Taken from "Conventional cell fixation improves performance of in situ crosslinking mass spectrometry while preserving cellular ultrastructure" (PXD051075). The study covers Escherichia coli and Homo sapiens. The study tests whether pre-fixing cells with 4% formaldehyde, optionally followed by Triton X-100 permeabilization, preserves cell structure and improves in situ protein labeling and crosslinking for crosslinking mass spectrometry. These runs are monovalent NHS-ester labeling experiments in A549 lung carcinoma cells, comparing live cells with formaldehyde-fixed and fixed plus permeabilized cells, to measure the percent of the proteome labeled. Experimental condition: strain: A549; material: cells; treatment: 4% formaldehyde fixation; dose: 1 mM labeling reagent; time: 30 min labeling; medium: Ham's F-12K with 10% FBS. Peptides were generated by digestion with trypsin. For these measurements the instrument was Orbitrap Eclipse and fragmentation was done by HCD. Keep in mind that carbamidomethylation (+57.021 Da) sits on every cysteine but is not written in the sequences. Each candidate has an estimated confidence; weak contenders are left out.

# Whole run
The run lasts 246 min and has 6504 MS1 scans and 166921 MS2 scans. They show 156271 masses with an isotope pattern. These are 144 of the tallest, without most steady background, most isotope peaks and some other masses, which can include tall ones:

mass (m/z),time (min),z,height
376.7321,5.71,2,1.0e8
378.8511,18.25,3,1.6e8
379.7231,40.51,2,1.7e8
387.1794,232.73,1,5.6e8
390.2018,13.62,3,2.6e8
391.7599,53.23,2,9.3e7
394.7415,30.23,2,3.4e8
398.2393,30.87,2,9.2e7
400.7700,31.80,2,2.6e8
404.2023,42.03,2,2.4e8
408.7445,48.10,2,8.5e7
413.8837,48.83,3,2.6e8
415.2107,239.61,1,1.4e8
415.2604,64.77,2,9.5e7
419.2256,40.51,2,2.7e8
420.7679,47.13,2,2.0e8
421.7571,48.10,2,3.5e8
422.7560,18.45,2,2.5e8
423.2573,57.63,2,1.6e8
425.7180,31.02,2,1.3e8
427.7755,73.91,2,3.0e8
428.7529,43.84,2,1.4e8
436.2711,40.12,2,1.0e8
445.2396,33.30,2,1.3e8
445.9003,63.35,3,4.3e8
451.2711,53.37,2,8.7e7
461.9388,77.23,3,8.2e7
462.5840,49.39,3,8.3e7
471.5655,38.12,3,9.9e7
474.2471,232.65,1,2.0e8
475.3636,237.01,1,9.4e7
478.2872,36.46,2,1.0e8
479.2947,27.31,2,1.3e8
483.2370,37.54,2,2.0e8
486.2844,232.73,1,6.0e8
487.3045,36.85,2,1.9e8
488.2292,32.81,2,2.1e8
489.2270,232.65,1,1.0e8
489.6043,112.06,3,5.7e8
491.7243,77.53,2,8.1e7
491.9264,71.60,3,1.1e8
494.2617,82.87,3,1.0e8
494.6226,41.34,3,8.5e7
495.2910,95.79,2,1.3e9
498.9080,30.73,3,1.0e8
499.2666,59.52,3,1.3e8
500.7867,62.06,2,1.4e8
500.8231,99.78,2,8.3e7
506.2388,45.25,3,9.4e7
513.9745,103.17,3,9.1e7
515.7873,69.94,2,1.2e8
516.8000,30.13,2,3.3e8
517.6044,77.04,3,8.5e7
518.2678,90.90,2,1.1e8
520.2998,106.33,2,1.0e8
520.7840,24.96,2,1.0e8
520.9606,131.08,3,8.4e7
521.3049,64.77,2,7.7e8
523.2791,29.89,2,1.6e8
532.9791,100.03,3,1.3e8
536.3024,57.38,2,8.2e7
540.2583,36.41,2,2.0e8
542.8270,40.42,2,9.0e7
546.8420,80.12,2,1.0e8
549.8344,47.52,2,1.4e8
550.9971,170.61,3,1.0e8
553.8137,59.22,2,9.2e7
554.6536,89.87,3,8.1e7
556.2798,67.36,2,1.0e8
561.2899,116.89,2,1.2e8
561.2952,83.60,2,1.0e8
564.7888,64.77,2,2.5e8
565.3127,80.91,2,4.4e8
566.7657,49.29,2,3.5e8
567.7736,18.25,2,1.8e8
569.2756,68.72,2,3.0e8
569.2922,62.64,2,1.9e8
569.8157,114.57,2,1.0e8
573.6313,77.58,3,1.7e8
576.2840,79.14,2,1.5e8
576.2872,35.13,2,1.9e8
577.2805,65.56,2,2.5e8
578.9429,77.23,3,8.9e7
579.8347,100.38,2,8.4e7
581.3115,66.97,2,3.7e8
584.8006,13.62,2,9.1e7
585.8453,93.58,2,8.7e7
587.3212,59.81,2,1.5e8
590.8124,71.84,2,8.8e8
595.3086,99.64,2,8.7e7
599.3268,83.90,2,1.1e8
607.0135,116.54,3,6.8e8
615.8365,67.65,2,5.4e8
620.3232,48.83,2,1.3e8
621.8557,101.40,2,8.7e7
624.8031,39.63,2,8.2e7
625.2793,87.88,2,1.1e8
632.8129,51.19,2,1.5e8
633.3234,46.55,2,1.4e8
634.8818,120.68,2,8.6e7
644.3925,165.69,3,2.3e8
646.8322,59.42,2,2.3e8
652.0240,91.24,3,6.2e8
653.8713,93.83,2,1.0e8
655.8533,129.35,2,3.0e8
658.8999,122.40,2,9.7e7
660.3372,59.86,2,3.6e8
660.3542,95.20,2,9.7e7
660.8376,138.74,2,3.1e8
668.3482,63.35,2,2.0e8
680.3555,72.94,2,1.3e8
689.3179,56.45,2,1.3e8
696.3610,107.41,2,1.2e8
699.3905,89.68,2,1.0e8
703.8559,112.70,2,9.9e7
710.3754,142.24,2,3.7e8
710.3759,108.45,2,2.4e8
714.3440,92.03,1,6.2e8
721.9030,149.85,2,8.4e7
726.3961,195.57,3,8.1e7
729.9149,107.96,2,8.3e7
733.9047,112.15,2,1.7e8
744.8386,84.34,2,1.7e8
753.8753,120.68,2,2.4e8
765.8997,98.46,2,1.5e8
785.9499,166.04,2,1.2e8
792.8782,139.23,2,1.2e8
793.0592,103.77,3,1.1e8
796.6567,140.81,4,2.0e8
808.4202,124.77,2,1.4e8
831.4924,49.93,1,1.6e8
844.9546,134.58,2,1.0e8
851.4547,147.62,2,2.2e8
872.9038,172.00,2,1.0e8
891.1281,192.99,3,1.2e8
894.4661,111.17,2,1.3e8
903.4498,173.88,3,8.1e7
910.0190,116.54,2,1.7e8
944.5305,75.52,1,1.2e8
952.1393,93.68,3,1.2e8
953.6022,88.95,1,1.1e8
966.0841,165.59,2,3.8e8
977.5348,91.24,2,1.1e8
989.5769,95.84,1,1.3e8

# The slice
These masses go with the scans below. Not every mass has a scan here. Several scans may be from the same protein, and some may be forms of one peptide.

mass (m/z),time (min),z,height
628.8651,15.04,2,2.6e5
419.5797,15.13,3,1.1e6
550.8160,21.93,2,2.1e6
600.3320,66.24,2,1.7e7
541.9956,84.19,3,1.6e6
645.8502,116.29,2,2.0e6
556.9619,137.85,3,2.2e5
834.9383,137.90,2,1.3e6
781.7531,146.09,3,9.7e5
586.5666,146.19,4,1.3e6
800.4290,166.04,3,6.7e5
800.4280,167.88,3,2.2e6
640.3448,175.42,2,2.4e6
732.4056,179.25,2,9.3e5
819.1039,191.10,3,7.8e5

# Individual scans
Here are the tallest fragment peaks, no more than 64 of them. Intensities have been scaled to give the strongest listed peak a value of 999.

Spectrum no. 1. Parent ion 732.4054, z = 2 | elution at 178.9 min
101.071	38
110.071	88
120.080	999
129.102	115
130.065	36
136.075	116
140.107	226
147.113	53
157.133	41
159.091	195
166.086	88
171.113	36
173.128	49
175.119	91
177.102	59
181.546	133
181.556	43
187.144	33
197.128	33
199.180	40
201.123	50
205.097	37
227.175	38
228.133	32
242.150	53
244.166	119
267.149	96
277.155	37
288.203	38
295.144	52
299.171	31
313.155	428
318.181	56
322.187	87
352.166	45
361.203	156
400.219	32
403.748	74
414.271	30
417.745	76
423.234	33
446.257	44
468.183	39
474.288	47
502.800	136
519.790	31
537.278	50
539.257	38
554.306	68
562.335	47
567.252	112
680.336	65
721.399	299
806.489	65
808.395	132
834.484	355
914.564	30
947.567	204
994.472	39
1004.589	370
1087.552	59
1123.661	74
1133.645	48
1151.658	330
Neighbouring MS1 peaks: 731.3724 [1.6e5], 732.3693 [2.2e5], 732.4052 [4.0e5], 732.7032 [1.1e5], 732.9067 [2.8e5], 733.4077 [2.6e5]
Call: K[Propionyl]HTGGK[Propionyl]ILGFFF (confidence 0.80); alternatively [Propionyl]-KHTGGK[Propionyl]ILGFFF (confidence 0.05)
The site of the modification is ambiguous.
Protein: Small ribosomal subunit protein uS8 (RPS15A, P62244)
Peak identities, taking the likeliest candidate: 110.071 immonium H, 120.080 immonium F, 157.133 a1, 166.086 y1, 171.113 internal-LG, 177.102 internal-GF-CO, 199.180 internal-IL-CO, 205.097 internal-GF, 227.175 internal-IL, 242.150 internal-GK[Propionyl], 295.144 y2-H2O, 299.171 internal-GGK[Propionyl], 313.155 y2, 318.181 internal-LGF, 322.187 b2, 352.166 internal-GFF, 361.203 b6(2+), 400.219 internal-TGGK[Propionyl], 417.745 b7(2+), 423.234 b3, 474.288 b8(2+), 502.800 b9(2+), 537.278 b5, 721.399 b6, 806.489 a7, 834.484 b7, 947.567 b8, 1004.589 b9, 1123.661 a10, 1133.645 b10-H2O, 1151.658 b10

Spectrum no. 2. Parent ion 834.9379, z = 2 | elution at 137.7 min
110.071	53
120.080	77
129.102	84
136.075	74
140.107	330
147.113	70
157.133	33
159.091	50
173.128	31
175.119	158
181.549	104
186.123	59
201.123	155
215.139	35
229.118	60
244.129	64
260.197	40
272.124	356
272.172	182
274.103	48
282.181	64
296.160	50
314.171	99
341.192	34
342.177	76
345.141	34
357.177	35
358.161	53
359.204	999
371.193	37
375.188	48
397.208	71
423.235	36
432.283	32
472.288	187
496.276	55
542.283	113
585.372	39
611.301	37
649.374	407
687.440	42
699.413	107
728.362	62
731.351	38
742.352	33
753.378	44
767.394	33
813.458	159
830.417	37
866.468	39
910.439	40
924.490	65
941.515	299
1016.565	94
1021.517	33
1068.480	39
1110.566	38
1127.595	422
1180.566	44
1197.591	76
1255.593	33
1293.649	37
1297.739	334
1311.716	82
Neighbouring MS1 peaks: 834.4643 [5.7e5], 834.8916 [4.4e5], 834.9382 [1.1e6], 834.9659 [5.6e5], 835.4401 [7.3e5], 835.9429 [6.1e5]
Call: DLEK[Propionyl]WQNNLLPSR (confidence 0.90)
Protein: Small ribosomal subunit protein uS8 (RPS15A, P62244)
Peak identities: 159.091 immonium W, 175.119 y1, 201.123 a2, 229.118 b2, 296.160 internal-EK[Propionyl]-H2O, 314.171 internal-EK[Propionyl], 341.192 y3-H2O, 342.177 y3-NH3, 358.161 b3, 359.204 y3, 472.288 y4, 542.283 b4, 585.372 y5, 699.413 y6, 728.362 b5, 813.458 y7, 924.490 y8-NH3, 941.515 y8, 1110.566 y9-NH3, 1127.595 y9, 1180.566 b9-NH3, 1197.591 b9, 1293.649 b10-NH3, 1311.716 y10

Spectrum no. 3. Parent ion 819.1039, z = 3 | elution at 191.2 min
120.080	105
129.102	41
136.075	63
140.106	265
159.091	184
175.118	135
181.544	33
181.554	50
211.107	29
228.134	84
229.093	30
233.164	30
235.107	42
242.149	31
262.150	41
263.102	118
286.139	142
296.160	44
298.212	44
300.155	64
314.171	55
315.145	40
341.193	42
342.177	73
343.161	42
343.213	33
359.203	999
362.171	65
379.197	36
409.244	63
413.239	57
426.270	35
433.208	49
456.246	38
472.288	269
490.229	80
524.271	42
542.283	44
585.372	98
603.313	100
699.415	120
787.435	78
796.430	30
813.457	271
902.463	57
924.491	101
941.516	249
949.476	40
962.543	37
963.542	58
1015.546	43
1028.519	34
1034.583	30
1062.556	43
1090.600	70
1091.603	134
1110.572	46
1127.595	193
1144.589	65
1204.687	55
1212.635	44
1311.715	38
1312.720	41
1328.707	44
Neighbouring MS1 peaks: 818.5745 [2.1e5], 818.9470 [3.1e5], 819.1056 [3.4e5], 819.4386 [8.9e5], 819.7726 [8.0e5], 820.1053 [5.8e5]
Relative to scan 2, this peptide measures about 786.43 Da heavier. Recurring here: scan 2's y3, y4, y5, y6, y7, y8, y9 and y10. Moved by the same mass: scan 2's b2 to 1015.546 (b8 here), b3 to 1144.589 (b9 here), b4 to 1328.707 (b10 here).
Call: FDVQLK[Propionyl]DLEK[Propionyl]WQNNLLPSR (confidence 0.90)
Protein: Small ribosomal subunit protein uS8 (RPS15A, P62244)
Peak identities: 120.080 immonium F, 159.091 immonium W, 175.118 y1, 228.134 y4-NH3(2+), 229.093 internal-NN, 235.107 a2, 242.149 internal-QL, 262.150 y2, 263.102 b2, 296.160 internal-EK[Propionyl]-H2O, 298.212 internal-LK[Propionyl], 300.155 internal-K[Propionyl]D, 314.171 internal-EK[Propionyl], 315.145 internal-WQ, 341.193 y3-H2O, 342.177 y3-NH3, 343.161 internal-DVQ, 359.203 y3, 362.171 b3, 413.239 internal-LK[Propionyl]D, 426.270 internal-QLK[Propionyl], 456.246 internal-DVQL, 472.288 y4, 490.229 b4, 542.283 internal-K[Propionyl]DLE, 585.372 y5, 603.313 b5, 699.415 y6, 787.435 b6, 796.430 y7-NH3, 813.457 y7, 902.463 b7, 924.491 y8-NH3, 941.516 y8, 1015.546 b8, 1110.572 y9-NH3, 1127.595 y9, 1144.589 b9, 1311.715 y10, 1312.720 y10 13C, 1328.707 b10

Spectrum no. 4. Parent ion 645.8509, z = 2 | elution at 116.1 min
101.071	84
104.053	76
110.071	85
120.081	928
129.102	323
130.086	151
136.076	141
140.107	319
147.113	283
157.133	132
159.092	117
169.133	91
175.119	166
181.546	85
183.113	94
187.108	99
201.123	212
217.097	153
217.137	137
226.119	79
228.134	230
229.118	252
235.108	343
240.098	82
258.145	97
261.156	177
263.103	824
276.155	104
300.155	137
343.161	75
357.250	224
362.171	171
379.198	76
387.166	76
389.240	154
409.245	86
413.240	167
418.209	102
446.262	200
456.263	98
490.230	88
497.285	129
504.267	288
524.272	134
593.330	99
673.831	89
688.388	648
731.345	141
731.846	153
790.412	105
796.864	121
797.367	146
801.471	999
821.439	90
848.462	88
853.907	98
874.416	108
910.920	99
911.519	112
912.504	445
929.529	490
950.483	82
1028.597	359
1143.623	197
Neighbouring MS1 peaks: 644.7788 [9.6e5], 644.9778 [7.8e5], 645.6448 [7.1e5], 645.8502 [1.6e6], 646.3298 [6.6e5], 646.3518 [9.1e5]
Compared with scan 3, this peptide measures about 1164.60 Da lighter. Recurring here: that scan's b2, b3 and b4. Moved by the same mass: that scan's y10 to 147.113 (y1 here).
Call: FDVQLK[Propionyl]DLEK (confidence 0.90)
Protein: Small ribosomal subunit protein uS8 (RPS15A, P62244)
Peak identities: 101.071 immonium Q, 120.081 immonium F, 129.102 y1-H2O, 130.086 y1-NH3, 147.113 y1, 201.123 internal-DL-CO, 228.134 internal-VQ, 229.118 internal-DL, 235.108 a2, 258.145 y2-H2O, 263.103 b2, 276.155 y2, 300.155 internal-K[Propionyl]D, 343.161 internal-DVQ, 362.171 b3, 389.240 y3, 413.240 internal-LK[Propionyl]D, 456.263 y7-H2O(2+), 490.230 b4, 504.267 y4, 688.388 y5, 801.471 y6, 911.519 y7-H2O, 912.504 y7-NH3, 929.529 y7, 1028.597 y8, 1143.623 y9

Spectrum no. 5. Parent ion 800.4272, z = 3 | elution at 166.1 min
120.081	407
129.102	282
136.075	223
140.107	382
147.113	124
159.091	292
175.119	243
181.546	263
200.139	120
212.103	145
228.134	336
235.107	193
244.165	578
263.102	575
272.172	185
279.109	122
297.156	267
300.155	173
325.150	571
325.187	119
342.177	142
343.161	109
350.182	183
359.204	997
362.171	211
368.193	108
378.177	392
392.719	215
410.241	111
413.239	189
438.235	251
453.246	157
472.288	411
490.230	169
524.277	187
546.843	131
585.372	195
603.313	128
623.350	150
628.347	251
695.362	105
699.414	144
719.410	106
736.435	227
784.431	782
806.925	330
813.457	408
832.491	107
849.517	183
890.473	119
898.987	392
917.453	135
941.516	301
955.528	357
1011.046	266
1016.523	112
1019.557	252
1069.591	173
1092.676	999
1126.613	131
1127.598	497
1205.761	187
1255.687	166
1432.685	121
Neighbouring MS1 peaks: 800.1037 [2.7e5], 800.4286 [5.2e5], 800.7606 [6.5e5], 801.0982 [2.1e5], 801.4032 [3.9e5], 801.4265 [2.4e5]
Compared with scan 3, this peptide measures about 56.03 Da lighter. The peaks in common include scan 3's y1, y3, y4, y5, y6, y7, y8 and y9. Moved by the same mass: scan 3's y10 to 1255.687.
Call: FDVQLK[Propionyl]DLEKWQNNLLPSR (confidence 0.90)
Protein: Small ribosomal subunit protein uS8 (RPS15A, P62244)
Peak identities: 120.081 immonium F, 159.091 immonium W, 175.119 y1, 228.134 y4-NH3(2+), 235.107 a2, 263.102 b2, 300.155 internal-K[Propionyl]D, 342.177 y3-NH3, 343.161 internal-DVQ, 359.204 y3, 362.171 b3, 413.239 internal-LK[Propionyl]D, 472.288 y4, 490.230 b4, 585.372 y5, 603.313 b5, 628.347 y10(2+), 699.414 y6, 806.925 y13(2+), 813.457 y7, 890.473 y14-NH3(2+), 898.987 y14(2+), 941.516 y8, 955.528 y15(2+), 1011.046 y16-NH3(2+), 1019.557 y16(2+), 1126.613 y18(2+), 1127.598 y9, 1255.687 y10

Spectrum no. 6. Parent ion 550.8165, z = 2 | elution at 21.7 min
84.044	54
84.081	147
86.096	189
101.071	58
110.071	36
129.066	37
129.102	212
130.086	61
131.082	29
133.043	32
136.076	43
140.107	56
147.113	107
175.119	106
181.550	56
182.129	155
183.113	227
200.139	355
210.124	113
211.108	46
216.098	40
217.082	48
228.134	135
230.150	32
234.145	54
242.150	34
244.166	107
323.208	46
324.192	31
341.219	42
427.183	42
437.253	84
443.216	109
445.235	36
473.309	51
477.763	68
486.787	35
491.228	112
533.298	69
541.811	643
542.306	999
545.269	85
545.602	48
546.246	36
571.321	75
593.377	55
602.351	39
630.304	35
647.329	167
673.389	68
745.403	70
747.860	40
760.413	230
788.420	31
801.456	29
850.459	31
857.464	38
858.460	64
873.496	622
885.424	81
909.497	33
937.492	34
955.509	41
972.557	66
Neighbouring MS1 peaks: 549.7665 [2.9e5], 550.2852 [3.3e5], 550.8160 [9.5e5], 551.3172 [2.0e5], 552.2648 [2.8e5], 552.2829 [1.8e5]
Call: QVLIRPCSK (confidence 0.99)
Protein: Small ribosomal subunit protein uS8 (RPS15A, P62244)
Peak identities: 84.044 immonium Q-NH3, 84.081 immonium K-NH3, 86.096 immonium L/I, 101.071 a1, 129.102 y1-H2O, 130.086 y1-NH3, 133.043 immonium C(cam), 147.113 y1, 200.139 a2, 210.124 b2-H2O, 211.108 b2-NH3, 228.134 b2, 234.145 y2, 323.208 b3-H2O, 324.192 b3-NH3, 341.219 b3, 437.253 y7(2+), 477.763 b8(2+), 486.787 y8(2+), 491.228 y4, 541.811 parent-H2O(2+), 542.306 parent-NH3(2+), 593.377 b5-NH3, 630.304 y5-NH3, 647.329 y5, 760.413 y6, 850.459 b7-NH3, 873.496 y7, 937.492 b8-NH3, 972.557 y8

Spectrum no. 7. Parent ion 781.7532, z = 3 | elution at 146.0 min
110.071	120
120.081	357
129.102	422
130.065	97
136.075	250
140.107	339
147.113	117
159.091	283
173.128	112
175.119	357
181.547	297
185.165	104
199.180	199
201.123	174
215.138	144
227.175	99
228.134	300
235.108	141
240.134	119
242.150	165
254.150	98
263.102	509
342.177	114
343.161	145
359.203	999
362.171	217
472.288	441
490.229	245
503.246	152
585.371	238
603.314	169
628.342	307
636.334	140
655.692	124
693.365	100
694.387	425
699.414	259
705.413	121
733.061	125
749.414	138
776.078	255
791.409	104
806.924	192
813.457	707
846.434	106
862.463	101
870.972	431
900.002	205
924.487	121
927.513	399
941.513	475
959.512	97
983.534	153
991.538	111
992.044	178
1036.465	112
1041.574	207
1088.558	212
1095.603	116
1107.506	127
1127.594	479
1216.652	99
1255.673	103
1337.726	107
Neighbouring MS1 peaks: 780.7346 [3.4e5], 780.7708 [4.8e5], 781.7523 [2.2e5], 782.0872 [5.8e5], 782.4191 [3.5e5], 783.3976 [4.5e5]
Relative to scan 5, this peptide measures about 56.02 Da lighter. Shared peaks include that scan's y4, y5, y6, y7, y8, y9, y10(2+) and y13(2+). Shifted by that mass, divided by the ion's charge: scan 5's y14(2+) to 870.972, y15(2+) to 927.513, y16(2+) to 991.538.
Call: FDVQLKDLEKWQNNLLPSR (confidence 0.99)
Protein: Small ribosomal subunit protein uS8 (RPS15A, P62244)
Peak identities: 120.081 immonium F, 159.091 immonium W, 175.119 y1, 199.180 internal-LL-CO, 227.175 internal-LL, 228.134 y4-NH3(2+), 235.108 a2, 242.150 internal-QL, 263.102 b2, 342.177 y3-NH3, 343.161 internal-DVQ, 359.203 y3, 362.171 b3, 472.288 y4, 490.229 b4, 585.371 y5, 603.314 b5, 628.342 y10(2+), 694.387 y17(3+), 699.414 y6, 749.414 y12(2+), 776.078 parent-NH3(3+), 806.924 y13(2+), 813.457 y7, 846.434 b7, 862.463 y14-NH3(2+), 870.972 y14(2+), 924.487 y8-NH3, 927.513 y15(2+), 941.513 y8, 959.512 b8, 991.538 y16(2+), 992.044 y16(2+) 13C, 1088.558 b9, 1127.594 y9, 1216.652 b10

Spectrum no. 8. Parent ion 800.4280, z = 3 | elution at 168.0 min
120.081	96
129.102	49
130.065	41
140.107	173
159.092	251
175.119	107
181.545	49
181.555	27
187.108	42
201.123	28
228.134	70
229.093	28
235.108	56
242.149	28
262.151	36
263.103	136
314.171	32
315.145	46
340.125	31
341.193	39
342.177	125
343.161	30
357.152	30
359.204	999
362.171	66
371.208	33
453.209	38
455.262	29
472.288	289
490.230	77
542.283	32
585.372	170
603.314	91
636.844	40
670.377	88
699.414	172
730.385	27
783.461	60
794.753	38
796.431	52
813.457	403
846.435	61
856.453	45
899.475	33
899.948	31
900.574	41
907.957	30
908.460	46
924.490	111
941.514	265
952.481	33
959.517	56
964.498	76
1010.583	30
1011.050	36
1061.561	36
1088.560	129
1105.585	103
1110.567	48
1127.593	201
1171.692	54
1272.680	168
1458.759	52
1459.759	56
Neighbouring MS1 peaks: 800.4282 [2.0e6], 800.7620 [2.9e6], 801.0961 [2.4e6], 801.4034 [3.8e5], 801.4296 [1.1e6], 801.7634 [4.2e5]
Same precursor as scan 5, but 2 min later. A modification may sit on another residue here, which would move the fragments between the two sites. Shared peaks include scan 5's y1, y3, y4, y5, y6, y7, y8 and y9.
Call: FDVQLKDLEK[Propionyl]WQNNLLPSR (confidence 0.90)
Protein: Small ribosomal subunit protein uS8 (RPS15A, P62244)
Peak identities: 120.081 immonium F, 159.092 immonium W, 175.119 y1, 228.134 y4-NH3(2+), 229.093 internal-NN, 235.108 a2, 242.149 internal-QL, 262.151 y2, 263.103 b2, 314.171 internal-EK[Propionyl], 315.145 internal-WQ, 341.193 y3-H2O, 342.177 y3-NH3, 343.161 internal-DVQ, 357.152 internal-QNN, 359.204 y3, 362.171 b3, 371.208 internal-K[Propionyl]W, 455.262 y4-NH3, 472.288 y4, 490.230 b4, 542.283 internal-DLEK[Propionyl], 585.372 y5, 603.314 b5, 636.844 b10(2+), 699.414 y6, 794.753 parent-NH3(3+), 796.431 y7-NH3, 813.457 y7, 846.435 b7, 907.957 b14(2+), 908.460 b14(2+) 13C, 924.490 y8-NH3, 941.514 y8, 959.517 b8, 964.498 b15(2+), 1011.050 y16-NH3(2+), 1088.560 b9, 1110.567 y9-NH3, 1127.593 y9, 1272.680 b10, 1458.759 b11, 1459.759 b11 13C

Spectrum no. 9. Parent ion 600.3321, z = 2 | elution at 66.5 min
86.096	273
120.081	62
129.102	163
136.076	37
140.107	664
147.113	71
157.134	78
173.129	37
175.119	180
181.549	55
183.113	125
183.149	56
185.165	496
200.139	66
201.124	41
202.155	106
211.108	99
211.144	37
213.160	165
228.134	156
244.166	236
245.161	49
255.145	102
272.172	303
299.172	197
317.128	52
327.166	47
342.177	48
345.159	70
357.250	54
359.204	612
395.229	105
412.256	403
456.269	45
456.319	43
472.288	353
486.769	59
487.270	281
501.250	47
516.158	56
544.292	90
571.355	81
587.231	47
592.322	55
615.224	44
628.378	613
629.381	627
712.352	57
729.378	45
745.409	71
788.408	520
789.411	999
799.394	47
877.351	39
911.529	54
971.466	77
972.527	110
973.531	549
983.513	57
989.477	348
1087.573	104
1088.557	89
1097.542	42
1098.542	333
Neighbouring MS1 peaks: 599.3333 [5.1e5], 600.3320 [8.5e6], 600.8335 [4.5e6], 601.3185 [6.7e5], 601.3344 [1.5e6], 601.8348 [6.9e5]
Call: LNK[Propionyl]CGVISPR (confidence 0.90)
Protein: Small ribosomal subunit protein uS8 (RPS15A, P62244)
Peak identities: 86.096 immonium L/I, 175.119 y1, 200.139 a2, 211.108 b2-NH3, 228.134 b2, 255.145 y2-NH3, 272.172 y2, 317.128 internal-CGV, 342.177 y3-NH3, 359.204 y3, 395.229 b3-NH3, 412.256 b3, 472.288 y4, 486.769 y8(2+), 501.250 internal-K[Propionyl]CGV, 571.355 y5, 628.378 y6, 788.408 y7, 972.527 y8

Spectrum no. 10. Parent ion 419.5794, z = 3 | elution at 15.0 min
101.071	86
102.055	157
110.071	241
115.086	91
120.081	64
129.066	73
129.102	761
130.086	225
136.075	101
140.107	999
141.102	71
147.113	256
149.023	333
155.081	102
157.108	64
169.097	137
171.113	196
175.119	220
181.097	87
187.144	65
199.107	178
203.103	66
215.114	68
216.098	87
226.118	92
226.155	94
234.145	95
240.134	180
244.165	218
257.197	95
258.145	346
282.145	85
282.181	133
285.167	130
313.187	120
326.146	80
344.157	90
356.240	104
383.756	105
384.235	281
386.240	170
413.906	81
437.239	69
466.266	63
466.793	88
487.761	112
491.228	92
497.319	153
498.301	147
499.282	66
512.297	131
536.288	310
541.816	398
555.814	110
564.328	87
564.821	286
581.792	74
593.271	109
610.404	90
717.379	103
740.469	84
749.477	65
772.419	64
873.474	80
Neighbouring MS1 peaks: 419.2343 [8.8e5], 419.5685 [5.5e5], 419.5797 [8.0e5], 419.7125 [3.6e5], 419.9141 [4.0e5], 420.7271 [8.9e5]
Compared with scan 6, the neutral mass is about 156.10 Da heavier. The peaks in common include scan 6's y1, y2 and y4. Shifted by that mass, divided by the ion's charge: scan 6's b2 to 384.235 (b3 here), b3 to 497.319 (b4 here), b8(2+) to 555.814 (b9(2+) here).
Call: RQVLIRPCSK (confidence 0.99)
Protein: Small ribosomal subunit protein uS8 (RPS15A, P62244)
Peak identities: 101.071 immonium Q, 129.102 y1-H2O, 130.086 y1-NH3, 147.113 y1, 234.145 y2, 285.167 b2, 356.240 a3, 383.756 b6(2+), 384.235 b3, 413.906 parent-NH3(3+), 491.228 y4, 497.319 b4, 512.297 b8(2+), 555.814 b9(2+), 610.404 b5, 749.477 b6-NH3

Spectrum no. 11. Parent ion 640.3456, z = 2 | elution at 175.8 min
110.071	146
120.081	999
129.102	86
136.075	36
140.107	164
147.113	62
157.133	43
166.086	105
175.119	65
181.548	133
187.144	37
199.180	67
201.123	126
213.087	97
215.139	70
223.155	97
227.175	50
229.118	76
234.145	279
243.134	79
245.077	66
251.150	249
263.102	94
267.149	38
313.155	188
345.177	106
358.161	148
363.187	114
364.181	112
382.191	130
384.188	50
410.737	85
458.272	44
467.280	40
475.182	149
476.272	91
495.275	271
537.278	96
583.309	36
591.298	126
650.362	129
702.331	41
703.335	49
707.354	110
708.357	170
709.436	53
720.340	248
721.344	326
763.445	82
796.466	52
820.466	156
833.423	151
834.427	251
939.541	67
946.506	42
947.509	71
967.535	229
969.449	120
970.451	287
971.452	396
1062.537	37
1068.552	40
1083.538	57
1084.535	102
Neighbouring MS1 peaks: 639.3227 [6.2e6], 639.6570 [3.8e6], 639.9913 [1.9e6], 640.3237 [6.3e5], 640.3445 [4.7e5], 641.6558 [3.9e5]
Call: HTGGK[Propionyl]ILGFFF (confidence 0.90)
Protein: Small ribosomal subunit protein uS8 (RPS15A, P62244)
Peak identities: 110.071 immonium H, 120.081 immonium F, 166.086 y1, 313.155 y2, 410.737 b8(2+), 537.278 b5, 650.362 b6, 763.445 b7, 820.466 b8, 939.541 a9, 967.535 b9

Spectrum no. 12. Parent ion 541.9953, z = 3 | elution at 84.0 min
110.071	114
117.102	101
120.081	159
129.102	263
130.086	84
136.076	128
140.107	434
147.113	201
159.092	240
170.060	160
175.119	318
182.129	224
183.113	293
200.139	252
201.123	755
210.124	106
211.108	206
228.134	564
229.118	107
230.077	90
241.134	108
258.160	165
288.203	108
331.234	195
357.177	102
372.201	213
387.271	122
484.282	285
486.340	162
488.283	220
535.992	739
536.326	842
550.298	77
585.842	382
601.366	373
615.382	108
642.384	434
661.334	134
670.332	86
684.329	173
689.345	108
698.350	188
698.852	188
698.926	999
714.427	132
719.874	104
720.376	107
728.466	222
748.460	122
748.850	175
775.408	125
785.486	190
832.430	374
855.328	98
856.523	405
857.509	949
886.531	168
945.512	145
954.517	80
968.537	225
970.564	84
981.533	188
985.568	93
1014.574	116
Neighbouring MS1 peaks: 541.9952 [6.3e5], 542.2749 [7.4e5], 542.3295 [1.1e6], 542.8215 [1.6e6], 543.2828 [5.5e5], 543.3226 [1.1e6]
Against scan 6, this peptide measures about 523.35 Da heavier. Recurring here: scan 6's b2. Shifted by that mass, divided by the ion's charge: scan 6's y4 to 1014.574 (y8 here), y7(2+) to 698.926 (y11(2+) here), y8(2+) to 748.460 (y12(2+) here).
Call: QVLIRPCSK[Propionyl]VIVR (confidence 0.90)
Protein: Small ribosomal subunit protein uS8 (RPS15A, P62244)
Peak identities: 175.119 y1, 200.139 a2, 210.124 b2-H2O, 211.108 b2-NH3, 228.134 b2, 387.271 y3, 486.340 y4, 535.992 parent-H2O(3+), 536.326 parent-H2O(3+) 13C, 585.842 y9(2+), 642.384 y10(2+), 698.926 y11(2+), 748.460 y12(2+), 954.517 b8, 1014.574 y8

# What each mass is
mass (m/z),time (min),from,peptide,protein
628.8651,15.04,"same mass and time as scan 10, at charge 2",RQVLIRPCSK,RPS15A
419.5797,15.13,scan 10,RQVLIRPCSK,RPS15A
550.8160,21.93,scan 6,QVLIRPCSK,RPS15A
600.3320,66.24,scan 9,LNK[Propionyl]CGVISPR,RPS15A
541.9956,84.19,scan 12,QVLIRPCSK[Propionyl]VIVR,RPS15A
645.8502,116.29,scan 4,FDVQLK[Propionyl]DLEK,RPS15A
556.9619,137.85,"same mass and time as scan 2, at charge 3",DLEK[Propionyl]WQNNLLPSR,RPS15A
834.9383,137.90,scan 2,DLEK[Propionyl]WQNNLLPSR,RPS15A
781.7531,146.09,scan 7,FDVQLKDLEKWQNNLLPSR,RPS15A
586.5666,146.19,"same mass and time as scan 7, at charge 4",FDVQLKDLEKWQNNLLPSR,RPS15A
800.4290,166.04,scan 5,FDVQLK[Propionyl]DLEKWQNNLLPSR,RPS15A
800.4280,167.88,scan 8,FDVQLKDLEK[Propionyl]WQNNLLPSR,RPS15A
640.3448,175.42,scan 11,HTGGK[Propionyl]ILGFFF,RPS15A
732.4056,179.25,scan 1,K[Propionyl]HTGGK[Propionyl]ILGFFF (site uncertain),RPS15A
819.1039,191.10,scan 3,FDVQLK[Propionyl]DLEK[Propionyl]WQNNLLPSR,RPS15A

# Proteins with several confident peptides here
- Scans 1, 2, 3, 4, 5, 6, 7, 8, 9, 10, 11 and 12: 9 peptides of Small ribosomal subunit protein uS8 (RPS15A, P62244). These scans cover residues 23-36, 69-97 and 119-130 of its 130 residues.